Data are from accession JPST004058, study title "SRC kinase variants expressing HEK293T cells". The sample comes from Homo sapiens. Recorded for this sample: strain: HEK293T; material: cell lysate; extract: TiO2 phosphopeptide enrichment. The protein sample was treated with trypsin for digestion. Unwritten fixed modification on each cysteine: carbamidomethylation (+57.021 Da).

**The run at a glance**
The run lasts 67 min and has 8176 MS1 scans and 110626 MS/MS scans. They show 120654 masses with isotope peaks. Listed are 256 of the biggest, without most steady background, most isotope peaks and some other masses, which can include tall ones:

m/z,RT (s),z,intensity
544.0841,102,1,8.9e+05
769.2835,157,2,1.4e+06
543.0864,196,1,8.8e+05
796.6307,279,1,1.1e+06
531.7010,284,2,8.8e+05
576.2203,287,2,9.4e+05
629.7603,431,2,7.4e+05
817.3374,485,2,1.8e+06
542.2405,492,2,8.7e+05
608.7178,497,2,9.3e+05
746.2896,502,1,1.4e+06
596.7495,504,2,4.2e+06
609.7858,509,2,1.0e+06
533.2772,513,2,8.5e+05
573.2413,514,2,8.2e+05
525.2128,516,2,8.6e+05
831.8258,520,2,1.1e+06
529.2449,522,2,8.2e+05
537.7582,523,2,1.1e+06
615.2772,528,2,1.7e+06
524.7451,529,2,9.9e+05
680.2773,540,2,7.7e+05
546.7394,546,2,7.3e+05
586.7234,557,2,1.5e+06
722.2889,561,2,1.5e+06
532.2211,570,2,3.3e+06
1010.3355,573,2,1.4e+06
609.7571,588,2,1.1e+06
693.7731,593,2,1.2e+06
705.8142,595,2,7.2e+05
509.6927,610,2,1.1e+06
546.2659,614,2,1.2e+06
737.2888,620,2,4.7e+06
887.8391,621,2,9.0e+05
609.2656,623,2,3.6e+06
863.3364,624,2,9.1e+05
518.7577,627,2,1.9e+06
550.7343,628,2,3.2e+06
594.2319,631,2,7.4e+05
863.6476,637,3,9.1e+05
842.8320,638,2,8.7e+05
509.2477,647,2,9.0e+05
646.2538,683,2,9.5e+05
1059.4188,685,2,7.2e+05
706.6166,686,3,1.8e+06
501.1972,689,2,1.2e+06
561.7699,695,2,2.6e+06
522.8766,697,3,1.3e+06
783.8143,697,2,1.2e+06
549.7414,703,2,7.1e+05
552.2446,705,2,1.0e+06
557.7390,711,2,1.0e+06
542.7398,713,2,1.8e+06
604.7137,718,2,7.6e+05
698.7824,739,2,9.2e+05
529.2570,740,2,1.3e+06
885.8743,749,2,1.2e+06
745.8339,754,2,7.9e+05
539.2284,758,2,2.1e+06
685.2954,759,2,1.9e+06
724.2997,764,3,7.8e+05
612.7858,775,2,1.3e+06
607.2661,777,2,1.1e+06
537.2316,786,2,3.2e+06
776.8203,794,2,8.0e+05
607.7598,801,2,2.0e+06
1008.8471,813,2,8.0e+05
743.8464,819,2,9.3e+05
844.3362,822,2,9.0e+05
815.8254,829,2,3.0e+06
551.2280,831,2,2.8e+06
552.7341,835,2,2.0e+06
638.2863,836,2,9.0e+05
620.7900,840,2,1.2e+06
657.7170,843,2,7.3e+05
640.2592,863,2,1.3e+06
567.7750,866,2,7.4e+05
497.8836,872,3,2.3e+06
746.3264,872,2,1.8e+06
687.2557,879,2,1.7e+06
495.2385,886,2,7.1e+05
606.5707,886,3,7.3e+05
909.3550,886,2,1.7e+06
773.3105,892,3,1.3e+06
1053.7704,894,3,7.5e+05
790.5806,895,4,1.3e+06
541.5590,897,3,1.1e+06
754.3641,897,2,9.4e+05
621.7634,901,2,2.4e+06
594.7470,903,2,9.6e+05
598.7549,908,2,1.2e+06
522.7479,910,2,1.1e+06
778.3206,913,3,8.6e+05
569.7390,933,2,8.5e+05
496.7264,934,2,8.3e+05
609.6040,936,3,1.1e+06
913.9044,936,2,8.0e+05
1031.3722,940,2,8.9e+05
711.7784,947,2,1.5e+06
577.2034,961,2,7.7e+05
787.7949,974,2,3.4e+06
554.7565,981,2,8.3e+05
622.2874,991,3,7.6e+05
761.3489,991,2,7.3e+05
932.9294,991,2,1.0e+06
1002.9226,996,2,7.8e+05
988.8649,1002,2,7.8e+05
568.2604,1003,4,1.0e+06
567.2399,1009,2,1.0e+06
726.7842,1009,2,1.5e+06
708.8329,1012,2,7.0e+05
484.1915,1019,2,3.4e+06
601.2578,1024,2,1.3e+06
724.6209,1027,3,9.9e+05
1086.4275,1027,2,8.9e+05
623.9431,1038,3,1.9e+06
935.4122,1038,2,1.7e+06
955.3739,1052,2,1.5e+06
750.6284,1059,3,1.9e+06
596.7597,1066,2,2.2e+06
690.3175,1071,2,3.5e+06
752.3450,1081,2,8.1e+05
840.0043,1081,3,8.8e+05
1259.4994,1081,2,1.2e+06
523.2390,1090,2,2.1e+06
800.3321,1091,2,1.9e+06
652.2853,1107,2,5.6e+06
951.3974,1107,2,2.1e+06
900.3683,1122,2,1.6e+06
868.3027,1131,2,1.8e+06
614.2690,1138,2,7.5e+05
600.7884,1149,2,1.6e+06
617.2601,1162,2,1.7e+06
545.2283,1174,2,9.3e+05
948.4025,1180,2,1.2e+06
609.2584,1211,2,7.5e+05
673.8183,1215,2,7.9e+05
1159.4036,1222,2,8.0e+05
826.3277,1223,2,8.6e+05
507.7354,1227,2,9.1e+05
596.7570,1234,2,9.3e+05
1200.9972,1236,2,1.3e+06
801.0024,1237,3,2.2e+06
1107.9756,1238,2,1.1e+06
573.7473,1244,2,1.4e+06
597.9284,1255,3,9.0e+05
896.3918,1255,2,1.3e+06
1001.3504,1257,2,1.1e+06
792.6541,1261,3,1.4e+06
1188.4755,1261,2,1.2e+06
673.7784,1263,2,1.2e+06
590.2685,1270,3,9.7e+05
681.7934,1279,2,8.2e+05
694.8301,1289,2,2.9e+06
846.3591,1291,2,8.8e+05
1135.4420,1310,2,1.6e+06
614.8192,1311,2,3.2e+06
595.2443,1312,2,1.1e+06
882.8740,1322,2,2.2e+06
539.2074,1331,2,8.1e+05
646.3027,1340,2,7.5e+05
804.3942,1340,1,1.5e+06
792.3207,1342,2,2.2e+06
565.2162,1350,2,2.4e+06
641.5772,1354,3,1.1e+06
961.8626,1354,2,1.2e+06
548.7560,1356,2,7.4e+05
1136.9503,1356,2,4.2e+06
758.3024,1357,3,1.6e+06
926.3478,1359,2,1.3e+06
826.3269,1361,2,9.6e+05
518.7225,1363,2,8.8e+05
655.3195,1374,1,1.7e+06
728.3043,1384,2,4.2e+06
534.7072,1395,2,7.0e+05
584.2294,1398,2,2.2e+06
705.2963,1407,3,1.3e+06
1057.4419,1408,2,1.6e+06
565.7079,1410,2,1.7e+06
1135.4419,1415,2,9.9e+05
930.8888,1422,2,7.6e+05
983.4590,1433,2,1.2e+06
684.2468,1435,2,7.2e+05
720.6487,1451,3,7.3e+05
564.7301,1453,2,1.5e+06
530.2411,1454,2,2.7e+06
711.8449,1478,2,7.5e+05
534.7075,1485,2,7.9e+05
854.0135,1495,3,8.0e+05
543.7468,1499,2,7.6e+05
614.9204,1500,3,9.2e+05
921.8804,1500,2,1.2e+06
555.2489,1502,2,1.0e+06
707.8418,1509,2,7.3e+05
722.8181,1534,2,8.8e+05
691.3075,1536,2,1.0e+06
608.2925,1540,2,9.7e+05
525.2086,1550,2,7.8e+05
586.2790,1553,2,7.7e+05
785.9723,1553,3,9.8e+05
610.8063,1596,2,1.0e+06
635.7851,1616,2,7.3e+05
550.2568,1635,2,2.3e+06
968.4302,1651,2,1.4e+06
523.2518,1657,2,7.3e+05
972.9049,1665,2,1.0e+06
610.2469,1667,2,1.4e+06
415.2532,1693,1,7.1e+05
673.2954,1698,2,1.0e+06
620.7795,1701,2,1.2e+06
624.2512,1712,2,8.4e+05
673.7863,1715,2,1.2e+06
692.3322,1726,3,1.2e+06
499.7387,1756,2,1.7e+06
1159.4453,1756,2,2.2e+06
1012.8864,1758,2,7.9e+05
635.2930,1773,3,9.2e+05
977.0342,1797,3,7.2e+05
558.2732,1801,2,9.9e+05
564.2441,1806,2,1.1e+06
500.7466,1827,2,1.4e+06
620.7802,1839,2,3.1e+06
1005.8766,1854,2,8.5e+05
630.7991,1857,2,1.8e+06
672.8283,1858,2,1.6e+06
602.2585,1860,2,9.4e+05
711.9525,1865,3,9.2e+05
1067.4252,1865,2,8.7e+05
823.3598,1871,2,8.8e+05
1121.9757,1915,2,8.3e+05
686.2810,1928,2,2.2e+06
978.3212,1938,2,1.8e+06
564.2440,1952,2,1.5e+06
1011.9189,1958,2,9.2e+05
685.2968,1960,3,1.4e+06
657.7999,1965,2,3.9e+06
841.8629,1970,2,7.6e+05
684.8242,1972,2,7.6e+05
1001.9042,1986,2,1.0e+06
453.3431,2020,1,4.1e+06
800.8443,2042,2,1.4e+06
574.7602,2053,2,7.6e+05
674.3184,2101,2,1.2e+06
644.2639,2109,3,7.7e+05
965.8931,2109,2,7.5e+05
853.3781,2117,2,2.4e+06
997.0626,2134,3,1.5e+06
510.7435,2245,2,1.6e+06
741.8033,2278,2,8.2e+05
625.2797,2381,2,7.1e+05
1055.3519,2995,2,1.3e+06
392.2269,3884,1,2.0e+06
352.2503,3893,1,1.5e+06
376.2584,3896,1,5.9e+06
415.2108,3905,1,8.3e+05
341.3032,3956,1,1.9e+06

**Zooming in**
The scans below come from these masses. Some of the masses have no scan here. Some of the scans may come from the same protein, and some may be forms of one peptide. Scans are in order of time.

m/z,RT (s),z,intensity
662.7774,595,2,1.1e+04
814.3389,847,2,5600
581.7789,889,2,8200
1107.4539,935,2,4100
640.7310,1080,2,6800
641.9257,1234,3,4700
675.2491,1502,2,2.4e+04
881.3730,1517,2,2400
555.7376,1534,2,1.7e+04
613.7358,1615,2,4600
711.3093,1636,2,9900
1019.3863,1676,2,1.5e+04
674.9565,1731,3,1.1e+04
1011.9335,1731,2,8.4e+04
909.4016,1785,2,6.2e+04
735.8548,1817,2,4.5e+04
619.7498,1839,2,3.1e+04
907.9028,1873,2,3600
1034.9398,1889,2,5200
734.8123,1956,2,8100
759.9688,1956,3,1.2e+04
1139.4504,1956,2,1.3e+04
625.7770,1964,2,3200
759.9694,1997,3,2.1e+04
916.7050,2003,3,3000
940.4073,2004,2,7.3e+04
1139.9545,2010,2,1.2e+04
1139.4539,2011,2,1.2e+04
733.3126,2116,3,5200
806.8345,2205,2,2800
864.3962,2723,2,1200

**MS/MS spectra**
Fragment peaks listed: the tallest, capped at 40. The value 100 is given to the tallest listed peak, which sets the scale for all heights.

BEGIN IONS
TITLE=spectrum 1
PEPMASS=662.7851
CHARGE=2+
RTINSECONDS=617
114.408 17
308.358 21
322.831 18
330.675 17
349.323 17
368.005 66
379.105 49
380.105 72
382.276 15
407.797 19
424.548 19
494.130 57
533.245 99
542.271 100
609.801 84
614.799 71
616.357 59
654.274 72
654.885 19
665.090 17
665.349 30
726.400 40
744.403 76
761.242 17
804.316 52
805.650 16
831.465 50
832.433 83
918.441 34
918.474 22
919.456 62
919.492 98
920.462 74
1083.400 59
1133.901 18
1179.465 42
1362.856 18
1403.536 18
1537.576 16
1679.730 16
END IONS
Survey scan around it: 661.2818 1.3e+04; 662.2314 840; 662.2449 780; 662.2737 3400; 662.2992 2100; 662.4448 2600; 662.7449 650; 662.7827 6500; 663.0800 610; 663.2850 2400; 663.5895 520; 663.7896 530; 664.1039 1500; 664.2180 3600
Interpreted peaks: 744.403 y6, 918.474 y8 +SS, 494.130 b3 +YY(+79.97)S, 726.400 y6-H2O, 379.105 a2, 654.274 precursor-NH3++
Matches:
1. YY(+79.97)SSENTRPK	55%
2. Y(+79.97)YSSENTRPK	30%
The doubt is over which residue is modified.
Source protein: Structural maintenance of chromosomes protein 6 (SMC6, Q96SB8)

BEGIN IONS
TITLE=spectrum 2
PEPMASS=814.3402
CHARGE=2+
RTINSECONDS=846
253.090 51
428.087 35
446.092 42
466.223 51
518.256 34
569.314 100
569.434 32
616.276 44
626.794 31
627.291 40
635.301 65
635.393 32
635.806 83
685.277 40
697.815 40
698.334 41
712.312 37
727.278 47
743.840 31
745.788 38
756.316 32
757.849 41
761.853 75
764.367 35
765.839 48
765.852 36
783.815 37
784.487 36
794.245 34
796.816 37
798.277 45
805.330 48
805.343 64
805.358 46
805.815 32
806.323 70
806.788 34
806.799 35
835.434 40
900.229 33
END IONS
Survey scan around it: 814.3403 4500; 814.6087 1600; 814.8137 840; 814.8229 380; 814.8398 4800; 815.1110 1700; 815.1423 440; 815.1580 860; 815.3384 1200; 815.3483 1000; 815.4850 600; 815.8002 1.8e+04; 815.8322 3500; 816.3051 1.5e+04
Interpreted peaks: 569.314 y5, 518.256 y9++, 635.301 y11++ +SF, 446.092 b3 +Y(+79.97)DS, 794.245 b6 +FSN, 727.278 b12++, 466.223 y8-NH3++, 626.794 y11-NH3++, 428.087 b3-H2O, 805.330 precursor-H2O++, 805.815 precursor-NH3++, 627.291 y11-NH3++ iso1, 635.806 y11++ iso1
Matches:
1. Y(+79.97)DSFSNHQGVHTR	95%
Source protein: Zinc finger protein 552 (ZNF552, Q9H707)

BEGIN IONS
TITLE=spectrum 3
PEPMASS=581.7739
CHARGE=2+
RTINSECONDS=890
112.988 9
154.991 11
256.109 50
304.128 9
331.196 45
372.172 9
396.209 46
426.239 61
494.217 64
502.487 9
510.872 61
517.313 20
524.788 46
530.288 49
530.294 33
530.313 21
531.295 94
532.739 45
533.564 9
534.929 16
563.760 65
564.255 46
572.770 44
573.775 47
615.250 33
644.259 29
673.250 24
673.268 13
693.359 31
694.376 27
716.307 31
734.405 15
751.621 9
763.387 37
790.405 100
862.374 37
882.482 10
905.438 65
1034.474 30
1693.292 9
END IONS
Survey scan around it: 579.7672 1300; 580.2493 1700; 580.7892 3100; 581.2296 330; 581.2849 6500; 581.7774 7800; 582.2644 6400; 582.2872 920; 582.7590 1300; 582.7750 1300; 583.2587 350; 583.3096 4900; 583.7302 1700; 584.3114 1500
Interpreted peaks: 530.294 y5, 693.359 y6 +Y, 790.405 y7 +P, 905.438 y8 +D, 1034.474 y9 +E, 615.250 b5-H2O, 673.250 b6-NH3, 572.770 precursor-H2O++
Matches:
1. QEDPYGPQTK	99%
Source protein: NF-kappa-B-repressing factor (NKRF, O15226)

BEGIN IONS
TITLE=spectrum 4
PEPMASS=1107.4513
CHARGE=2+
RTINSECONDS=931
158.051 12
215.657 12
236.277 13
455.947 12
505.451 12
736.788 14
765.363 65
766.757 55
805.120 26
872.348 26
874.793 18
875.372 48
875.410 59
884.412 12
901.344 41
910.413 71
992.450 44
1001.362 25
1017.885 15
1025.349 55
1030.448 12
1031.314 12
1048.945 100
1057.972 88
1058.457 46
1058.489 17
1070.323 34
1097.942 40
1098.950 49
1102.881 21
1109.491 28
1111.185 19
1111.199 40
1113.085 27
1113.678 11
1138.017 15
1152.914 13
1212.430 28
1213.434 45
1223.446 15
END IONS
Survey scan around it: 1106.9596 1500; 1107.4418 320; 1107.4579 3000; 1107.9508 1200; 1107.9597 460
Interpreted peaks: nothing assigned
Matches: unidentified

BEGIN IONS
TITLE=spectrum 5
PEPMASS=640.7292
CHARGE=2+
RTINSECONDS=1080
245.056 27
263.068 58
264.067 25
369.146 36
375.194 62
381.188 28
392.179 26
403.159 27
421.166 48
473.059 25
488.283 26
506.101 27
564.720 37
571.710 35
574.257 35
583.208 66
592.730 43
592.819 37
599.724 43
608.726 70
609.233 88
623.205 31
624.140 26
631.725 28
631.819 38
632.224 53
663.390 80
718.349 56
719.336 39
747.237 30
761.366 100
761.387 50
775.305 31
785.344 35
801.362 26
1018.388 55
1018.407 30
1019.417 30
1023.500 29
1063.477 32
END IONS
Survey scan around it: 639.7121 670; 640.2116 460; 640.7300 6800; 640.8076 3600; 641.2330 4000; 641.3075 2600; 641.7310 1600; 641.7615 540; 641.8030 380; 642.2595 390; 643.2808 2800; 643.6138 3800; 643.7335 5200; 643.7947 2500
Interpreted peaks: 375.194 y3 +EAR, 488.283 y4 +L, 718.349 y6 +DD, 1018.388 y8 +Y(+79.97)G, 583.208 y9++ +M(+15.99), 263.068 b2 +DM(+15.99), 506.101 b3 +Y(+79.97), 245.056 b2-H2O, 608.726 precursor-CH4SO++, 631.725 precursor-H2O++, 632.224 precursor-NH3++, 609.233 precursor-CH4SO++ iso1
Matches:
1. DM(+15.99)Y(+79.97)GDDLEAR	99%
Source protein: SNW domain-containing protein 1 (SNW1, Q13573)

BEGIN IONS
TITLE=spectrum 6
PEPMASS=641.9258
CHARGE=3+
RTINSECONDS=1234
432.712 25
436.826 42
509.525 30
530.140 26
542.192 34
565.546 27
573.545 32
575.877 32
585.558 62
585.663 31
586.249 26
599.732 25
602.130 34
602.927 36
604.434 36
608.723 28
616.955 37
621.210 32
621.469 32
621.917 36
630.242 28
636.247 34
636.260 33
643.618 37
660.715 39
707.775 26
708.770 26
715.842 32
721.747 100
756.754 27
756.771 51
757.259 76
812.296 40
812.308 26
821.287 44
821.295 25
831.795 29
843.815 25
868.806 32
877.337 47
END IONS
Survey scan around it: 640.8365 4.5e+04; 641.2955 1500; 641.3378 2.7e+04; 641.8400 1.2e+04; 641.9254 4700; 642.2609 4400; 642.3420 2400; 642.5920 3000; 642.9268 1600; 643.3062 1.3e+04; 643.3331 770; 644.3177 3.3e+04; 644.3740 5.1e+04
Interpreted peaks: 599.732 y9++, 756.754 y11++ +AY(+79.97), 877.337 y13++ +LQ, 868.806 y13-NH3++, 708.770 b11-H2O++, 636.247 precursor-NH3+++
Matches:
1. GLLQAY(+79.97)CCHNHADER	60%
Source protein: Structural maintenance of chromosomes protein 6 (SMC6, Q96SB8), if the peptide is right

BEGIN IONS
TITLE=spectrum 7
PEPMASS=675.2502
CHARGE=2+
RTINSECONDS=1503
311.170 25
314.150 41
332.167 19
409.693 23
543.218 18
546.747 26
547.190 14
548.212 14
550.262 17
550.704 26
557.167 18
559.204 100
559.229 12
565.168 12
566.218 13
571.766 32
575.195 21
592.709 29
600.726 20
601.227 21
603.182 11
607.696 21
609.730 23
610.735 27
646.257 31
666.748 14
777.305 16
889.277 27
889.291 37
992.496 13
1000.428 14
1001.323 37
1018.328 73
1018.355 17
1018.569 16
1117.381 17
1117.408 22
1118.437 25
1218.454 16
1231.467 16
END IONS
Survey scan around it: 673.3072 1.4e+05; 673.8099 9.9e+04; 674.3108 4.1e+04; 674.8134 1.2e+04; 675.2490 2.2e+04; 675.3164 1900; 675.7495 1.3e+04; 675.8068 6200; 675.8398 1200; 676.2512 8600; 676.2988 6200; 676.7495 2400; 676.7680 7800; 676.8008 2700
Interpreted peaks: 547.190 y3 +Y(+79.97)ER, 646.257 y4 +V, 889.291 y5 +Y(+79.97), 1018.328 y6 +E, 1117.408 y7 +V, 559.204 y7++, 1218.454 y8 +T, 609.730 y8++, 332.167 b3 +MTV, 1001.323 y6-NH3, 600.726 y8-H2O++, 314.150 b3-H2O, 601.227 y8-H2O++ iso1
Matches:
1. MTVEY(+79.97)VY(+79.97)ER	99%
Source protein: NF-kappa-B-repressing factor (NKRF, O15226)

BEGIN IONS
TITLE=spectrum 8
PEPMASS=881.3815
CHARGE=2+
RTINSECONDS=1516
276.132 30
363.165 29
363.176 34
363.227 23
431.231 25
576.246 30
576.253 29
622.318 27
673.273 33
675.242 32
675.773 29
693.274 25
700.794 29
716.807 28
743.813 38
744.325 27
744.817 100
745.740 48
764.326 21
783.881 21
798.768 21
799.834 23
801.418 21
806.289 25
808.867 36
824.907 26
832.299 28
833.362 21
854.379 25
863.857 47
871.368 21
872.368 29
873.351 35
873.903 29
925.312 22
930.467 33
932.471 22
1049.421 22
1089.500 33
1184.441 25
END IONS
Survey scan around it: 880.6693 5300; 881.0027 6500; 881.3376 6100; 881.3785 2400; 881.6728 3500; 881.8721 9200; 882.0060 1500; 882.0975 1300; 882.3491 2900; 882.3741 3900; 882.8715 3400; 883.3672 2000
Interpreted peaks: 431.231 y3 +QQR, 801.418 y6 +QLE, 930.467 y7 +E, 743.813 y11++, 276.132 b2 +FQ, 363.165 b3 +S, 832.299 b6 +PY(+79.97)E, 872.368 precursor-H2O++
Matches:
1. FQSPY(+79.97)EEQLEQQR	85%
Source protein: Golgi integral membrane protein 4 (GOLIM4, O00461)

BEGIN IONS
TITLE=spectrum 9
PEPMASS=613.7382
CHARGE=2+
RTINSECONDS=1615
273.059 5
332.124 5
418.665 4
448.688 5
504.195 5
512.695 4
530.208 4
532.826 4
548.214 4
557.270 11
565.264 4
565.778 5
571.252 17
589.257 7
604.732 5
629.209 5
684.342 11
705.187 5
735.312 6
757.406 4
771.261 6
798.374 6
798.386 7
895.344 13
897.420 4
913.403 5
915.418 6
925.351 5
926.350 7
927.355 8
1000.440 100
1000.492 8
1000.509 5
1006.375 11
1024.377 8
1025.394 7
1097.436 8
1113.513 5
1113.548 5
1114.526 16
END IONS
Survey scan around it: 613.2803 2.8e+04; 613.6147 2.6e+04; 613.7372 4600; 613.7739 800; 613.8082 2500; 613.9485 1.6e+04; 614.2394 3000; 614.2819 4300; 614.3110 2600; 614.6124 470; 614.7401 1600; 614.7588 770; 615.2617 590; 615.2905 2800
Interpreted peaks: 735.312 y5, 895.344 y6 +C, 1024.377 y7 +E, 512.695 y7++, 548.214 y8++ +A, 332.124 b3 +MAE, 1006.375 y7-H2O, 604.732 precursor-H2O++
Matches:
1. MAECY(+79.97)TMLK	98%
Source protein: Anaphase-promoting complex subunit 7 (ANAPC7, Q9UJX3)

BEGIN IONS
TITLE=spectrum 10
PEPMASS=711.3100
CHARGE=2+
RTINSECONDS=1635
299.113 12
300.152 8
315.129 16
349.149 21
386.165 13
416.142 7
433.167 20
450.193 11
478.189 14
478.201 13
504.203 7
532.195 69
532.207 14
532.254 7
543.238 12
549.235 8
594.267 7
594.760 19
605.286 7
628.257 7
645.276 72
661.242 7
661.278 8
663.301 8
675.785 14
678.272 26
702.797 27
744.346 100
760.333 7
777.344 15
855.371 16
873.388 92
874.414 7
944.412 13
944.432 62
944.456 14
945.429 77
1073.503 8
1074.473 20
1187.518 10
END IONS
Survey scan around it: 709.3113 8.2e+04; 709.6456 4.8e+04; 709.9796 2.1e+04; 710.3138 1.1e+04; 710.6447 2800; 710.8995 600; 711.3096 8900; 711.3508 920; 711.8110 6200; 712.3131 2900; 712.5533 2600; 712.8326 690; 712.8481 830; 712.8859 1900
Interpreted peaks: 532.195 y3 +Y(+79.97)NR, 645.276 y4 +L, 744.346 y5 +V, 873.388 y6 +E, 944.432 y7 +A, 1187.518 y9 +NE, 594.267 y9++, 675.785 y10++ +Y, 349.149 b3 +AYN, 478.189 b4 +E, 549.235 b5 +A, 678.272 b6 +E, 777.344 b7 +V, 628.257 y4-NH3, 855.371 y6-H2O, 532.207 b5-NH3, 661.242 b6-NH3, 702.797 precursor-NH3++, 315.129 internal NEA
Matches:
1. AYNEAEVLY(+79.97)NR	99%
Source protein: Structural maintenance of chromosomes protein 6 (SMC6, Q96SB8)

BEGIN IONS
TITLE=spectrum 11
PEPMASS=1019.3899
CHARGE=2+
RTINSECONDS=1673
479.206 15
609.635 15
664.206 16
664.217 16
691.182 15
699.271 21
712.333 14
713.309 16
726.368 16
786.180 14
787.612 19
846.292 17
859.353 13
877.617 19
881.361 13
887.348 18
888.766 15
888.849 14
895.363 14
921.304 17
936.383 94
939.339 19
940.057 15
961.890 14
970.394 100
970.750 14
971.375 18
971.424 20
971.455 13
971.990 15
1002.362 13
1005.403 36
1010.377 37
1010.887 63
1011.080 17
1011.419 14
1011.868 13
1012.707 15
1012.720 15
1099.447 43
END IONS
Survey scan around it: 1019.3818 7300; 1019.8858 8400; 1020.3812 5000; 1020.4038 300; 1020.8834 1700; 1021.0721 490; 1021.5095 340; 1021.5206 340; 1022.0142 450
Interpreted peaks: 479.206 y4, 936.383 y9, 1099.447 y10 +Y, 887.348 y16++, 939.339 b8, 664.217 b6-H2O, 921.304 b8-H2O, 970.394 precursor-H3PO4++, 1010.377 precursor-H2O++, 1010.887 precursor-NH3++
Matches:
1. S(+79.97)PGSSWQEYGPSDTCGSR	40%
2. SPGSS(+79.97)WQEYGPSDTCGSR	10%
3. SPGS(+79.97)SWQEYGPSDTCGSR	5%
The doubt is over which residue is modified.
Source protein: Protein PRRC2B (PRRC2B, Q5JSZ5), if the peptide is right

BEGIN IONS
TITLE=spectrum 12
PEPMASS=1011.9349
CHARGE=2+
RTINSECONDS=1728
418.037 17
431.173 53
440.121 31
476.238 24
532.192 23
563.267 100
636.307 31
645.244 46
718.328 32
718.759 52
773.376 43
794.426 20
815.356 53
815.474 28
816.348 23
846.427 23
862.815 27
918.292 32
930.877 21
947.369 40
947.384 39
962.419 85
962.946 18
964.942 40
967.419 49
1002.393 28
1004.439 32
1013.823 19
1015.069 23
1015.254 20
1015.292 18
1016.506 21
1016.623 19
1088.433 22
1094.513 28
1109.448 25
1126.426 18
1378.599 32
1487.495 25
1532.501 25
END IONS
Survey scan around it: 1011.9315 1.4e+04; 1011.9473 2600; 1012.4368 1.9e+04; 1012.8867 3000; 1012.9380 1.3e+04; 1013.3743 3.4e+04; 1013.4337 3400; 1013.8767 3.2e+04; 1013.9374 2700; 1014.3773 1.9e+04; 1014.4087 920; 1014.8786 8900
Interpreted peaks: 476.238 y4, 563.267 y5 +S, 1378.599 y12, 645.244 b4, 815.356 b6 +VA, 773.376 y7-H2O, 962.946 precursor-H3PO4++, 431.173 internal LDSD
Matches:
1. KIY(+79.97)CVACQELDSDVDK	90%
Source protein: Protein ZNRD2 (ZNRD2, O60232)

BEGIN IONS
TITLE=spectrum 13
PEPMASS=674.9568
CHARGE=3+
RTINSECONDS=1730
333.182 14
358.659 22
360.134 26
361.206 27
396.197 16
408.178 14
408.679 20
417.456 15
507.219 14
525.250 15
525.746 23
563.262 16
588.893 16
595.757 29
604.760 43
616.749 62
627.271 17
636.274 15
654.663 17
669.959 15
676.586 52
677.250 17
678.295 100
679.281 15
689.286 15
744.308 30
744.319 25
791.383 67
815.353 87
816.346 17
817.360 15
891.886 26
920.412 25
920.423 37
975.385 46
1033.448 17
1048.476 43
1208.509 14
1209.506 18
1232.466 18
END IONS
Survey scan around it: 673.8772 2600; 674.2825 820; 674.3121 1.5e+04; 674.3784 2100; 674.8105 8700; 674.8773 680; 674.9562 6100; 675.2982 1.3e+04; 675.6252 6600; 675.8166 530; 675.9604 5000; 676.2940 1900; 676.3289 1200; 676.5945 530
Interpreted peaks: 361.206 y3 +VDK, 563.262 y5 +SD, 678.295 y6 +D, 791.383 y7 +L, 396.197 y7++, 920.423 y8 +E, 1048.476 y9 +Q, 1208.509 y10 +C, 604.760 y10++, 744.319 b5, 815.353 b6 +A, 408.178 b6++, 975.385 b7 +C, 1232.466 b9 +QE, 616.749 b9++, 595.757 y10-H2O++, 360.134 internal ACQ, 1209.506 y10 iso1
Matches:
1. KIY(+79.97)CVACQELDSDVDK	99%
Source protein: Protein ZNRD2 (ZNRD2, O60232)

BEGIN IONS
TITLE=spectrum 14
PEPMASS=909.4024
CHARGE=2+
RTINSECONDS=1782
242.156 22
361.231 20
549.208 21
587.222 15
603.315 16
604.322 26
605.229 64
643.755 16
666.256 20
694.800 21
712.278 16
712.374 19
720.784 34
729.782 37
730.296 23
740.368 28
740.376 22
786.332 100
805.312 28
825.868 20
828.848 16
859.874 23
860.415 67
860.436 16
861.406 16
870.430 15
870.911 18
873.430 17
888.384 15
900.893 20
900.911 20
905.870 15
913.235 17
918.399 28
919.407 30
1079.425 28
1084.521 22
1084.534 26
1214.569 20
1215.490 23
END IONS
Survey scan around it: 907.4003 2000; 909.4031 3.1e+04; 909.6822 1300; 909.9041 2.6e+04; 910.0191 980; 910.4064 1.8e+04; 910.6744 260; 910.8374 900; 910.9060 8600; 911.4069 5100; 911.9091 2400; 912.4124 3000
Interpreted peaks: 605.229 y5, 805.312 y7 +AE, 918.399 y8 +L, 1215.490 y10 +HC, 729.782 y12++ +QD, 786.332 y13++ +L, 859.874 y14++ +F, 603.315 b5, 740.376 b6 +H, 1084.521 b9 +CLA, 587.222 y5-H2O, 720.784 y12-H2O++, 712.374 a6, 860.415 precursor-H3PO4++, 900.893 precursor-NH3++, 919.407 y8 iso1
Matches:
1. VFLQDHCLAEGY(+79.97)GTK	99%
Source protein: NF-kappa-B-repressing factor (NKRF, O15226)

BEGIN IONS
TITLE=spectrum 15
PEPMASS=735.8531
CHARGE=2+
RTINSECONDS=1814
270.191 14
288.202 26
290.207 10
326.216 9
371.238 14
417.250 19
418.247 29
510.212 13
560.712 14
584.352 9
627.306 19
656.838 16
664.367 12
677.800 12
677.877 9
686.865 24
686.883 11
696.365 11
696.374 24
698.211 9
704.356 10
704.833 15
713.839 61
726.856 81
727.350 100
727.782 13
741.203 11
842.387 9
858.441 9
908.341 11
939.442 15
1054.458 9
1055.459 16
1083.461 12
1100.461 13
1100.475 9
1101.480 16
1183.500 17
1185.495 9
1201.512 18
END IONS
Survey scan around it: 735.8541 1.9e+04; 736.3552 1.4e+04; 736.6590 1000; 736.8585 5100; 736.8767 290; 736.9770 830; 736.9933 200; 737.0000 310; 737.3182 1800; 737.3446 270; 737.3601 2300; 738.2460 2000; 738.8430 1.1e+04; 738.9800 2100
Interpreted peaks: 288.202 y2 +LR, 417.250 y3 +E, 1100.461 y8, 1201.512 y9 +T, 270.191 b2 +RL, 371.238 b3 +T, 939.442 b7, 1054.458 b8 +D, 1183.500 b9 +E, 686.865 precursor-H3PO4++, 726.856 precursor-H2O++
Matches:
1. RLTPY(+79.97)EVDELR	98%
Source protein: Probable ATP-dependent RNA helicase DDX17 (DDX17, Q92841)

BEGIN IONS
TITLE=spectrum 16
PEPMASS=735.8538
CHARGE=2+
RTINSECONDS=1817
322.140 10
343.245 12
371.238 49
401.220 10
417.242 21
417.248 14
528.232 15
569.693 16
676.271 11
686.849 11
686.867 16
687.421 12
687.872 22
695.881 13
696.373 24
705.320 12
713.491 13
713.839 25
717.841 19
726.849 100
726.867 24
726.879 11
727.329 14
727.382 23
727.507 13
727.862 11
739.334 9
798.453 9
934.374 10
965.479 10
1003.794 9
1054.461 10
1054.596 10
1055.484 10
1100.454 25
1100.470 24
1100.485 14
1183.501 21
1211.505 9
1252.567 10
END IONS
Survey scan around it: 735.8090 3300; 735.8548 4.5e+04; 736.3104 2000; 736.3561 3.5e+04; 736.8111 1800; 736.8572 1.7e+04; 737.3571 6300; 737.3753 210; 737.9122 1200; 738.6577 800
The same neutral mass and time as scan 15, whose b3, b8, b9, y3 and y8 are here too. So it is probably the same peptide, although on its own this scan gives no match.
Interpreted peaks: nothing assigned
Matches: unassigned

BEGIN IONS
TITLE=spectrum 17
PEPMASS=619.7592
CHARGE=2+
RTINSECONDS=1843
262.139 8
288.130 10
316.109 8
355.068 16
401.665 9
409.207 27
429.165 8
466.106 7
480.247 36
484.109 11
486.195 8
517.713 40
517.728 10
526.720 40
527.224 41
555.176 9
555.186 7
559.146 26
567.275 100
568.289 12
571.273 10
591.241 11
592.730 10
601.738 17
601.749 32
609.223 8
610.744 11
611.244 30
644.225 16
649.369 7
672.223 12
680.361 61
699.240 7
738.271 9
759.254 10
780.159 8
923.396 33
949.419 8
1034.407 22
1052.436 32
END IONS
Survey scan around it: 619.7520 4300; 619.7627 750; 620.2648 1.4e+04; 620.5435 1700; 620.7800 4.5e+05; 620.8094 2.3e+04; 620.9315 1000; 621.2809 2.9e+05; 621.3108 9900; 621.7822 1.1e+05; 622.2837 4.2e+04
Interpreted peaks: 262.139 y2 +DK, 409.207 y3 +F, 480.247 y4 +A, 567.275 y5 +S, 680.361 y6 +L, 923.396 y7 +Y(+79.97), 1052.436 y8 +E, 526.720 y8++, 591.241 y9++ +E, 316.109 b3 +GEE, 559.146 b4 +Y(+79.97), 672.223 b5 +L, 759.254 b6 +S, 1034.407 y8-H2O, 517.713 y8-H2O++, 610.744 precursor-H2O++, 611.244 precursor-NH3++, 527.224 y8++ iso1
Matches:
1. GEEY(+79.97)LSAFDK	90%
Source protein: Protein PRRC2B (PRRC2B, Q5JSZ5)

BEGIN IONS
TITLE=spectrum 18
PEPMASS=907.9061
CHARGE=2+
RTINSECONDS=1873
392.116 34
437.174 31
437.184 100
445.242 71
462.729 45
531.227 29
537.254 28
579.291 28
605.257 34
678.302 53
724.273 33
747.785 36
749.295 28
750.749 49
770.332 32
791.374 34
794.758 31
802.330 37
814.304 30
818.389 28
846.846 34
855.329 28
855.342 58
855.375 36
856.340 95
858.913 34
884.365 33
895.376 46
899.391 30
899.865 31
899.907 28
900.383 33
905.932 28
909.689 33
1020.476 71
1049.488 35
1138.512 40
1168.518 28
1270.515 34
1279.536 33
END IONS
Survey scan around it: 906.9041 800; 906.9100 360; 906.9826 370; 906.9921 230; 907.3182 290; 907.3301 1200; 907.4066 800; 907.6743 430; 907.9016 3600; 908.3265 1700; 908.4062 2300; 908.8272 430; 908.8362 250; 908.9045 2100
Interpreted peaks: 791.374 y7, 1279.536 y11, 437.184 b3 +IYC, 895.376 b7, 899.391 precursor-NH3++
Matches:
1. IYCVACQELDSDVDK	90%
Source protein: Protein ZNRD2 (ZNRD2, O60232)

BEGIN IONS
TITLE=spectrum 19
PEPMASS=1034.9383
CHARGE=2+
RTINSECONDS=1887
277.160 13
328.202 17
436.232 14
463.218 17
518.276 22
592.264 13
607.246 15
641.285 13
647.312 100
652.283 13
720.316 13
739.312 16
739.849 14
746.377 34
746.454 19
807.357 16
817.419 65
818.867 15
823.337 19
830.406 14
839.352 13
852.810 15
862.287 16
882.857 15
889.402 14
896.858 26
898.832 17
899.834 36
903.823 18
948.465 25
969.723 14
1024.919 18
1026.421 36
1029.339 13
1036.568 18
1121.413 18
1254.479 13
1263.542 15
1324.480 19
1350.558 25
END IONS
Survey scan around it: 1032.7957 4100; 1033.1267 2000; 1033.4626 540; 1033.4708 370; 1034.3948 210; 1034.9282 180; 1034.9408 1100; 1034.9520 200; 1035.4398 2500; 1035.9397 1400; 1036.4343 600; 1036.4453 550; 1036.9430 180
Interpreted peaks: 518.276 y5, 647.312 y6 +E, 746.377 y7 +V, 817.419 y8 +A, 948.465 y9 +M, 739.312 y13++, 839.352 y15++ +AE, 896.858 y16++ +D, 277.160 b2 +YL, 463.218 b4 +DA, 592.264 b5 +E, 720.316 b6 +Q, 807.357 b7 +S, 1121.413 b9 +Y(+79.97)A, 1026.421 precursor-NH3++
Matches:
1. YLDAEQSY(+79.97)AMAVEAGQSR	80%
2. YLDAEQS(+79.97)YAMAVEAGQSR	20%
The doubt is over which residue is modified.
Source protein: Regulator of MON1-CCZ1 complex (RMC1, Q96DM3)

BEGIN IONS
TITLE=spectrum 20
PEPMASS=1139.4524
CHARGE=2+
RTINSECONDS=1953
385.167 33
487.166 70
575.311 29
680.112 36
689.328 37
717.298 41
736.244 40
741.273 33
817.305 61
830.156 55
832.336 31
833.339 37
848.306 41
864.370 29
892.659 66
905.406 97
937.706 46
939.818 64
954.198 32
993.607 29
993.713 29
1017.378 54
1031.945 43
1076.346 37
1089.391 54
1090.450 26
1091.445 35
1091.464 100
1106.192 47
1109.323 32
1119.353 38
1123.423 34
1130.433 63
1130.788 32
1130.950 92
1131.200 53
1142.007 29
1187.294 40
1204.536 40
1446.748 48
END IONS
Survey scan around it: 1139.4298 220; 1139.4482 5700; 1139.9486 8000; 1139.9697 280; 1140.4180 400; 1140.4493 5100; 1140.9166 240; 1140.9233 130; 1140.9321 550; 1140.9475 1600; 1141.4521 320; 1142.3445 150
Interpreted peaks: 689.328 y5, 905.406 y7 +SE, 717.298 b5, 832.336 b6 +D, 1090.450 precursor-H3PO4++, 1130.433 precursor-H2O++, 1130.950 precursor-NH3++
Matches:
1. FVINY(+79.97)DYPNS(+79.97)SEDYVHR	75%
2. FVINY(+79.97)DY(+79.97)PNSSEDYVHR	10%
The doubt is over which residue is modified.
Source protein: Probable ATP-dependent RNA helicase DDX17 (DDX17, Q92841)

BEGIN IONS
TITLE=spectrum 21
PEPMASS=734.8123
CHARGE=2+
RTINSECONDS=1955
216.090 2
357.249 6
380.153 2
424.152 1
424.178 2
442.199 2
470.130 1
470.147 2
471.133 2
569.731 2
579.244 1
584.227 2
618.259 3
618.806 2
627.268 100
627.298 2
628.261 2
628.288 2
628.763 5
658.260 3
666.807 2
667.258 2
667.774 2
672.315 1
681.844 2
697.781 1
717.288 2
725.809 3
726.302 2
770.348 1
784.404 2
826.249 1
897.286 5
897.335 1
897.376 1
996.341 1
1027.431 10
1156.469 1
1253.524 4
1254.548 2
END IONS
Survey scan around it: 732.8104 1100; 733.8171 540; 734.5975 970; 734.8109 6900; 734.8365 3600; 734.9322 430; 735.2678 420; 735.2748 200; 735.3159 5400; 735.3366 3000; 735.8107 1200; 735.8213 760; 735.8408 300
Interpreted peaks: 357.249 y3 +PLK, 784.404 y6 +IY(+79.97)A, 1027.431 y7 +Y(+79.97), 1156.469 y8 +E, 1253.524 y9 +P, 627.268 y9++, 442.199 b4, 569.731 y8-H2O++, 618.259 y9-H2O++, 424.178 b4-H2O, 725.809 precursor-H2O++, 726.302 precursor-NH3++, 470.130 internal PEY(+79.97), 826.249 internal PEY(+79.97)IY(+79.97), 897.286 internal PEY(+79.97)IY(+79.97)A
Matches:
1. TNPEY(+79.97)IY(+79.97)APLK	99%
Source protein: NF-kappa-B-repressing factor (NKRF, O15226)

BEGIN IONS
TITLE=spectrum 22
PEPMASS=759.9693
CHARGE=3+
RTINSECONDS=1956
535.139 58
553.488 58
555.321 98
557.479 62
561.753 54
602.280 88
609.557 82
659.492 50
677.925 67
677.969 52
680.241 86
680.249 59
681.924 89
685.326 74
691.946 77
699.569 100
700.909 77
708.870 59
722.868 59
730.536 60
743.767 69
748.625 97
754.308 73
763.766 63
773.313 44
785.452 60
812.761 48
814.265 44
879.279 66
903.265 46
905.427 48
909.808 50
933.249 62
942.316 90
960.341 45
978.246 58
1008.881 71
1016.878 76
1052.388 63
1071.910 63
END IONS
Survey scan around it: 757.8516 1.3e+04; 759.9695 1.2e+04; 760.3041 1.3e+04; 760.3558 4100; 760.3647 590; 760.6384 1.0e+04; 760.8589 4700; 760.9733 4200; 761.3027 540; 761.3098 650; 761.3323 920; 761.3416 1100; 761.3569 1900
Interpreted peaks: 905.427 y7, 602.280 y10++ +PNS, 677.925 y15+++, 1052.388 b16++
Matches:
1. FVINY(+79.97)DY(+79.97)PNSSEDYVHR	25%
2. FVINYDY(+79.97)PNSSEDY(+79.97)VHR	15%
3. FVINYDY(+79.97)PNS(+79.97)SEDYVHR	5%
The doubt is over which residue is modified.
Source protein: Probable ATP-dependent RNA helicase DDX17 (DDX17, Q92841), if the peptide is right

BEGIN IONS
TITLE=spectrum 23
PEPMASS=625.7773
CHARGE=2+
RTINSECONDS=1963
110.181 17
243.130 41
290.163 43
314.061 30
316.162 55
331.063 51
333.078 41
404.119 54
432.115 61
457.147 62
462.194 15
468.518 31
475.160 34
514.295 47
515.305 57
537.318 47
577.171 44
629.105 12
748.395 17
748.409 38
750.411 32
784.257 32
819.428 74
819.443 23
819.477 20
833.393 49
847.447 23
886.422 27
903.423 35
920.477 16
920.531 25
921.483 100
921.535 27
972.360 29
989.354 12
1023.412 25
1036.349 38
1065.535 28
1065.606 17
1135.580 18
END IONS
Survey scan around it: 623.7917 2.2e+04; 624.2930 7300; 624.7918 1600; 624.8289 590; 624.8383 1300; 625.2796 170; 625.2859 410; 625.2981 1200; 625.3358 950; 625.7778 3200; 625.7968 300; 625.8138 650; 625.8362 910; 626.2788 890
Interpreted peaks: 514.295 y4, 748.395 y6 +FS, 819.428 y7 +A, 920.477 y8 +T, 331.063 b2 +SY(+79.97), 432.115 b3 +T, 404.119 a3
Matches:
1. SY(+79.97)TAFSERPL	90%
Source protein: F-box only protein 9 (FBXO9, Q9UK97)

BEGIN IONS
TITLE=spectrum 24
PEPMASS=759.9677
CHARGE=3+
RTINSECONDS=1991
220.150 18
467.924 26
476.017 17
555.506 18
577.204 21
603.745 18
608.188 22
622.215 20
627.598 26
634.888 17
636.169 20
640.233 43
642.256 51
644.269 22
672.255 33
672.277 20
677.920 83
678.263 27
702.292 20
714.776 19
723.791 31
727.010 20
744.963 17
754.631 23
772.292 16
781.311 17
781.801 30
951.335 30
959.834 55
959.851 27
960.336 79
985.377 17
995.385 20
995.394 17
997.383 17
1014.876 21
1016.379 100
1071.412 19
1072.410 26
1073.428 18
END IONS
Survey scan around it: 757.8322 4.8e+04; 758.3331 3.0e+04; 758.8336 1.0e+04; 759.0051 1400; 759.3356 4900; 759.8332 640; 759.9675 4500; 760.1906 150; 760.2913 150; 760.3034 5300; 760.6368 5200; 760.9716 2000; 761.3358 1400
Interpreted peaks: 985.377 y7, 1072.410 y8 +S, 642.256 y10++ +PN, 723.791 y11++ +Y, 781.311 y12++ +D, 959.834 y14++ +NY(+79.97), 640.233 y14+++, 1016.379 y15++ +I, 677.920 y15+++, 995.394 b7, 714.776 y11-H2O++, 772.292 y12-H2O++, 951.335 y14-NH3++, 636.169 internal NY(+79.97)DY, 960.336 y14++ iso1
Matches:
1. FVINY(+79.97)DYPNSSEDY(+79.97)VHR	85%
Source protein: Probable ATP-dependent RNA helicase DDX17 (DDX17, Q92841)

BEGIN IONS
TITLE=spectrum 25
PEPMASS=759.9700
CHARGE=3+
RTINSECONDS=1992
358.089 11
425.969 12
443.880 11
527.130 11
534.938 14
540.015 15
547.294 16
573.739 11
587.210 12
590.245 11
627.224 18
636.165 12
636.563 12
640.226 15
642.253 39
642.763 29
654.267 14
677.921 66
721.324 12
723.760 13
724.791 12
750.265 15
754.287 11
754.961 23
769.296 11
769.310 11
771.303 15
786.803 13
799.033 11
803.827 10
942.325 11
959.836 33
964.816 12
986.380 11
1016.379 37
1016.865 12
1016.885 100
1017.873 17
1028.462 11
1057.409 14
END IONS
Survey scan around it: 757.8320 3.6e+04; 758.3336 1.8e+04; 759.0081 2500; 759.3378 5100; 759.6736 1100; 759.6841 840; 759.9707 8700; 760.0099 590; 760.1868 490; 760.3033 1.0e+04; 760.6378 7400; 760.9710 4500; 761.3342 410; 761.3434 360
Same precursor as scan 24 and at about the same time. A modification may sit on another residue here, which would move the fragments between the two sites. The peaks in common include that scan's y10++, y14++, y14+++, y15++ and y15+++.
Interpreted peaks: 654.267 y4, 769.296 y5 +D, 642.253 y10++, 959.836 y14++, 640.226 y14+++, 1016.379 y15++ +I, 677.921 y15+++, 1057.409 y16-NH3++, 754.287 precursor-NH3+++, 636.165 internal NYDY(+79.97)
Matches:
1. FVINYDY(+79.97)PNSSEDY(+79.97)VHR	60%
2. FVINY(+79.97)DYPNSSEDY(+79.97)VHR	30%
The doubt is over which residue is modified.
Source protein: Probable ATP-dependent RNA helicase DDX17 (DDX17, Q92841)

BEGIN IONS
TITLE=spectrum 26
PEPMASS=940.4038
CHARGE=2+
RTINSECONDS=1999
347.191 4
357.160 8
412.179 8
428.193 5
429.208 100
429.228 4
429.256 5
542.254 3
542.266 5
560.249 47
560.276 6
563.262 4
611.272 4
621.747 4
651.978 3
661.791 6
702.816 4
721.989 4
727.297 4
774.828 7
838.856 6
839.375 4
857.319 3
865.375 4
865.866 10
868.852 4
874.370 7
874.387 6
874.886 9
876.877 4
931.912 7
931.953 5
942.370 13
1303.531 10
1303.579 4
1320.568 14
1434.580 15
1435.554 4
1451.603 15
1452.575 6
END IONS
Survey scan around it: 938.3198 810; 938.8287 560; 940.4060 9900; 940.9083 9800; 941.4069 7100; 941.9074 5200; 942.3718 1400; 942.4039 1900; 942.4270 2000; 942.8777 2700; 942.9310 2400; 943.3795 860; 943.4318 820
Interpreted peaks: 429.208 y4, 560.249 y5 +M, 542.254 b5, 1320.568 b11, 1451.603 b12 +M, 774.828 b13++ +P, 838.856 b14++ +Q, 874.387 b15++ +A, 412.179 y4-NH3, 1303.531 b11-NH3, 1434.580 b12-NH3, 865.375 b15-H2O++, 865.866 b15-NH3++, 357.160 internal MPQ, 428.193 internal MPQA, 874.886 b15++ iso1
Matches:
1. QEGQVGHY(+79.97)ELVMPQAN	90%
Source protein: NF-kappa-B-repressing factor (NKRF, O15226)

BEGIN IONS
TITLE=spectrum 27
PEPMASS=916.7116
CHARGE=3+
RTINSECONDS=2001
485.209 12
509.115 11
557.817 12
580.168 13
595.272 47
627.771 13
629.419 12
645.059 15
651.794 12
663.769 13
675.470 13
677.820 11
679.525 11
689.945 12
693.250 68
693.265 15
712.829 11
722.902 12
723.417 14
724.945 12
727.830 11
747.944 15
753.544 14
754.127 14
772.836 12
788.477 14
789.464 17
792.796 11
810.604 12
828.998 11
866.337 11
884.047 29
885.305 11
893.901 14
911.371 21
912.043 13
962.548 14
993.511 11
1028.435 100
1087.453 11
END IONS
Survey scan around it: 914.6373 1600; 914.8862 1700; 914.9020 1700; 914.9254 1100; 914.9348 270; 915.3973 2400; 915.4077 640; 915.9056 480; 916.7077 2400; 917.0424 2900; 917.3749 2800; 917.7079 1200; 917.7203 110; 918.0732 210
Interpreted peaks: 866.337 y16++, 1028.435 y20++, 580.168 b5, 693.250 b6 +L, 595.272 b6-H3PO4, 884.047 precursor-H3PO4+++
Matches:
1. S(+79.97)PDEALPGGLSGCSSGSGHS(+79.97)PYALER	45%
2. S(+79.97)PDEALPGGLSGCSSGSGHSPY(+79.97)ALER	5%
The doubt is over which residue is modified.
Source protein: Protein PRRC2B (PRRC2B, Q5JSZ5), if the peptide is right

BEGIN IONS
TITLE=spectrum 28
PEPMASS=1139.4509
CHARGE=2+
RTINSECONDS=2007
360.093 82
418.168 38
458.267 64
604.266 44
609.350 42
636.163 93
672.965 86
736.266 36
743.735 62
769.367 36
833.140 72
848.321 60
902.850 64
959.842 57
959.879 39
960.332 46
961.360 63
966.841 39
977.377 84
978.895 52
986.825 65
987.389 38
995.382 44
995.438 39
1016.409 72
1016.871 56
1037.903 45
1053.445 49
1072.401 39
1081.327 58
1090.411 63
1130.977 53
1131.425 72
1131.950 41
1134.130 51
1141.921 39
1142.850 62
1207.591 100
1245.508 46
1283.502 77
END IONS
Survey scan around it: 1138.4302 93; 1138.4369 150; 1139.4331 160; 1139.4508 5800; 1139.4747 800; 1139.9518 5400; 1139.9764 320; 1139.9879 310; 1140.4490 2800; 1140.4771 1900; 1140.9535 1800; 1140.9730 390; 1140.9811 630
Interpreted peaks: 1072.401 y8, 1283.502 y10 +PN, 959.842 y14++, 995.382 b7, 977.377 b7-H2O
Matches:
1. FVINYDY(+79.97)PNSSEDY(+79.97)VHR	45%
2. FVINYDY(+79.97)PNSS(+79.97)EDYVHR	5%
The doubt is over which residue is modified.
Source protein: Probable ATP-dependent RNA helicase DDX17 (DDX17, Q92841), if the peptide is right

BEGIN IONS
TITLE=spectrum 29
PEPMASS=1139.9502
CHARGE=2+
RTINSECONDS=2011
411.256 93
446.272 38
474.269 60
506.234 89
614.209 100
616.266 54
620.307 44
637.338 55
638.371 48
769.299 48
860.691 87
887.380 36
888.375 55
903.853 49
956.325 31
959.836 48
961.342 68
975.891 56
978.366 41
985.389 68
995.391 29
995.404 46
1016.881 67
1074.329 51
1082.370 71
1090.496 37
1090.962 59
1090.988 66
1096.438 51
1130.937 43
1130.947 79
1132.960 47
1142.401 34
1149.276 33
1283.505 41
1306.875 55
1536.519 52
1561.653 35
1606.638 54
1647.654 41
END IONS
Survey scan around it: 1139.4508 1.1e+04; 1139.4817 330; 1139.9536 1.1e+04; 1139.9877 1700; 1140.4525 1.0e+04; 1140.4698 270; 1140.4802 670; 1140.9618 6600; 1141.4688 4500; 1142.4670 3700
Interpreted peaks: 769.299 y5, 985.389 y7 +SE, 1283.505 y10 +PNS, 959.836 y14++, 474.269 b4, 637.338 b5 +Y, 995.391 b7 +DY(+79.97), 620.307 b5-NH3, 978.366 b7-NH3, 1606.638 b13-H2O, 1130.937 precursor-NH3++
Matches:
1. FVINYDY(+79.97)PNSSEDY(+79.97)VHR as its M+1 isotope	75%
2. FVINY(+79.97)DYPNSSEDY(+79.97)VHR as its M+1 isotope	5%
The doubt is over which residue is modified.
Source protein: Probable ATP-dependent RNA helicase DDX17 (DDX17, Q92841), if the peptide is right

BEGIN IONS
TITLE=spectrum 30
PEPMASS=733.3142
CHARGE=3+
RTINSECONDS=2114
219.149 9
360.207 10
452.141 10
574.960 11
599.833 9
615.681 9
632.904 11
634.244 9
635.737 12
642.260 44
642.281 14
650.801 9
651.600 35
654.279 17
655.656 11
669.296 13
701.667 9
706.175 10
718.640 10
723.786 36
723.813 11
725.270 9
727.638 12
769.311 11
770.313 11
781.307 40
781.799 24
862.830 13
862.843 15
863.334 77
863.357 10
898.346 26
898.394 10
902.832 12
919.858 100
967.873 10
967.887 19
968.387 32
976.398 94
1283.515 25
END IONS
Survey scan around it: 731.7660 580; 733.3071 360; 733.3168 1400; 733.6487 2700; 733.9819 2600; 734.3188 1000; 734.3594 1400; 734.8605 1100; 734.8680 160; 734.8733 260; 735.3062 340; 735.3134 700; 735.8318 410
Against scan 24, the neutral mass is about 79.96 Da lighter. Shared peaks include scan 24's y10++, y11++ and y12++. Moved by the same mass, divided by the ion's charge: that scan's y14++ to 919.858, y15++ to 976.398.
Interpreted peaks: 654.279 y4, 769.311 y5 +D, 898.346 y6 +E, 1283.515 y10, 642.260 y10++, 723.786 y11++ +Y, 781.307 y12++ +D, 862.830 y13++ +Y, 919.858 y14++ +N, 976.398 y15++ +I, 967.887 y15-NH3++, 898.394 b7-NH3, 219.149 a2, 727.638 precursor-NH3+++, 968.387 y15-NH3++ iso1
Matches:
1. FVINYDYPNSSEDY(+79.97)VHR	99%
Source protein: Probable ATP-dependent RNA helicase DDX17 (DDX17, Q92841)

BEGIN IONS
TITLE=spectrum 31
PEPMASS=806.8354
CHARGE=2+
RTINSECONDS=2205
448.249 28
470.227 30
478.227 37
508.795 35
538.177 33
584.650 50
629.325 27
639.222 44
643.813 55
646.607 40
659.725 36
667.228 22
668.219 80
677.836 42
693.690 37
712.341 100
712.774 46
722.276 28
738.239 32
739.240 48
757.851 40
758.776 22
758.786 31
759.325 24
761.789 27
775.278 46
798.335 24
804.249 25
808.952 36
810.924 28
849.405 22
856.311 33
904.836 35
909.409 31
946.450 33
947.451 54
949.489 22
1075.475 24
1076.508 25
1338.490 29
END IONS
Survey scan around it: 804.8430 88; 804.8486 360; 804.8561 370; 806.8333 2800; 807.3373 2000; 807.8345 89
Interpreted peaks: 849.405 y7, 946.450 y8 +P, 1075.475 y9 +E, 538.177 b4, 667.228 b5 +E, 470.227 y4-H2O, 677.836 y12-H3PO4++, 639.222 a5, 757.851 precursor-H3PO4++, 798.335 precursor-NH3++
Matches:
1. CS(+79.97)PLEPDFVPDEK	90%
Source protein: Protein PRRC2B (PRRC2B, Q5JSZ5)

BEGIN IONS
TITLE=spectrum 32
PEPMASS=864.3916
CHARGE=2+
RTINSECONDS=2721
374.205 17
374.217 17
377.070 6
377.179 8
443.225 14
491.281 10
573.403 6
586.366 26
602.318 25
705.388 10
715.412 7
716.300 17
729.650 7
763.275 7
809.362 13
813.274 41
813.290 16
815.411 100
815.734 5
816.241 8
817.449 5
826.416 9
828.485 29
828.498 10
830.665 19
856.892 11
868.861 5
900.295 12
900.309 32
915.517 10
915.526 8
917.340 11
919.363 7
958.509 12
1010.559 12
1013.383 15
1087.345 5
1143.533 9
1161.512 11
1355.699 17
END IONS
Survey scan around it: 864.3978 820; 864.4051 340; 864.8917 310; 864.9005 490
Interpreted peaks: 377.179 y3 +DSR, 813.274 y7, 900.309 y8 +S, 1013.383 y9 +L, 374.205 b3 +LPY, 586.366 b5 +LV, 715.412 b6 +E, 828.485 b7 +L, 915.517 b8 +S, 1143.533 y11-H3PO4, 815.411 precursor-H3PO4++, 602.318 internal PYLVE
Matches:
1. LPYLVELSPDGS(+79.97)DSR	80%
2. LPYLVELSPDGSDS(+79.97)R	5%
The doubt is over which residue is modified.
Source protein: a variant or close relative of Afadin (AFDN, P55196)

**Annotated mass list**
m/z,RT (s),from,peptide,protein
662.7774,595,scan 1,YY(+79.97)SSENTRPK (site uncertain),SMC6
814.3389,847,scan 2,Y(+79.97)DSFSNHQGVHTR,ZNF552
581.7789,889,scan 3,QEDPYGPQTK,NKRF
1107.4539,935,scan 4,no label,-
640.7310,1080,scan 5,DM(+15.99)Y(+79.97)GDDLEAR,SNW1
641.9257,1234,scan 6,GLLQAY(+79.97)CCHNHADER (uncertain),"SMC6, if the peptide is right"
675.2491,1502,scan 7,MTVEY(+79.97)VY(+79.97)ER,NKRF
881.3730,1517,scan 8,FQSPY(+79.97)EEQLEQQR,GOLIM4
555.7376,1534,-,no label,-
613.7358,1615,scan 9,MAECY(+79.97)TMLK,ANAPC7
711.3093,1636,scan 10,AYNEAEVLY(+79.97)NR,SMC6
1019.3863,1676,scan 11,S(+79.97)PGSSWQEYGPSDTCGSR (only a guess),"PRRC2B, if the peptide is right"
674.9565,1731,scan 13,KIY(+79.97)CVACQELDSDVDK,ZNRD2
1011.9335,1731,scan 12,KIY(+79.97)CVACQELDSDVDK,ZNRD2
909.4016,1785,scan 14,VFLQDHCLAEGY(+79.97)GTK,NKRF
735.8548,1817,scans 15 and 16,RLTPY(+79.97)EVDELR,DDX17
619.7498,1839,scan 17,GEEY(+79.97)LSAFDK,PRRC2B
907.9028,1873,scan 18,IYCVACQELDSDVDK,ZNRD2
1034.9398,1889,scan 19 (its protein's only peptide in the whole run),YLDAEQSY(+79.97)AMAVEAGQSR (site uncertain),RMC1 (rests on one peptide)
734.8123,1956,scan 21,TNPEY(+79.97)IY(+79.97)APLK,NKRF
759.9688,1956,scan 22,FVINY(+79.97)DY(+79.97)PNSSEDYVHR (only a guess),"DDX17, if the peptide is right"
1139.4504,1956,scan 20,FVINY(+79.97)DYPNS(+79.97)SEDYVHR (site uncertain),DDX17
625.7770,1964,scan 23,SY(+79.97)TAFSERPL,FBXO9
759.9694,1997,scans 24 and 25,FVINY(+79.97)DYPNSSEDY(+79.97)VHR,DDX17
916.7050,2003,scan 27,S(+79.97)PDEALPGGLSGCSSGSGHS(+79.97)PYALER (only a guess),"PRRC2B, if the peptide is right"
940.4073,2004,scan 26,QEGQVGHY(+79.97)ELVMPQAN,NKRF
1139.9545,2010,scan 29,FVINYDY(+79.97)PNSSEDY(+79.97)VHR as its M+1 isotope (uncertain),"DDX17, if the peptide is right"
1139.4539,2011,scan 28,FVINYDY(+79.97)PNSSEDY(+79.97)VHR (only a guess),"DDX17, if the peptide is right"
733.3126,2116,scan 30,FVINYDYPNSSEDY(+79.97)VHR,DDX17
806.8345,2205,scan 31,CS(+79.97)PLEPDFVPDEK,PRRC2B
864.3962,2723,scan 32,LPYLVELSPDGS(+79.97)DSR (site uncertain),a variant or close relative of AFDN

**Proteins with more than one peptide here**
- Scans 1 and 10: 2 peptides of Structural maintenance of chromosomes protein 6 (SMC6, Q96SB8). These scans cover residues 359-369 and 649-658 of its 1091 residues. Scan 6 may belong here too.
- Scans 3, 7, 14, 21 and 26: 5 peptides of NF-kappa-B-repressing factor (NKRF, O15226). These scans cover residues 72-81, 212-222, 380-394, 464-472 and 675-690 of its 690 residues.
- Scans 12, 13 and 18: 2 peptides of Protein ZNRD2 (ZNRD2, O60232). These scans cover residues 67-82 of its 199 residues.
- Scans 15, 20, 24, 25 and 30: 2 peptides of Probable ATP-dependent RNA helicase DDX17 (DDX17, Q92841). These scans cover residues 143-153 and 489-505 of its 729 residues. Scans 22, 28 and 29 may belong here too.
- Scans 17 and 31: 2 peptides of Protein PRRC2B (PRRC2B, Q5JSZ5). These scans cover residues 801-810 and 852-864 of its 2229 residues. Scans 11 and 27 may belong here too.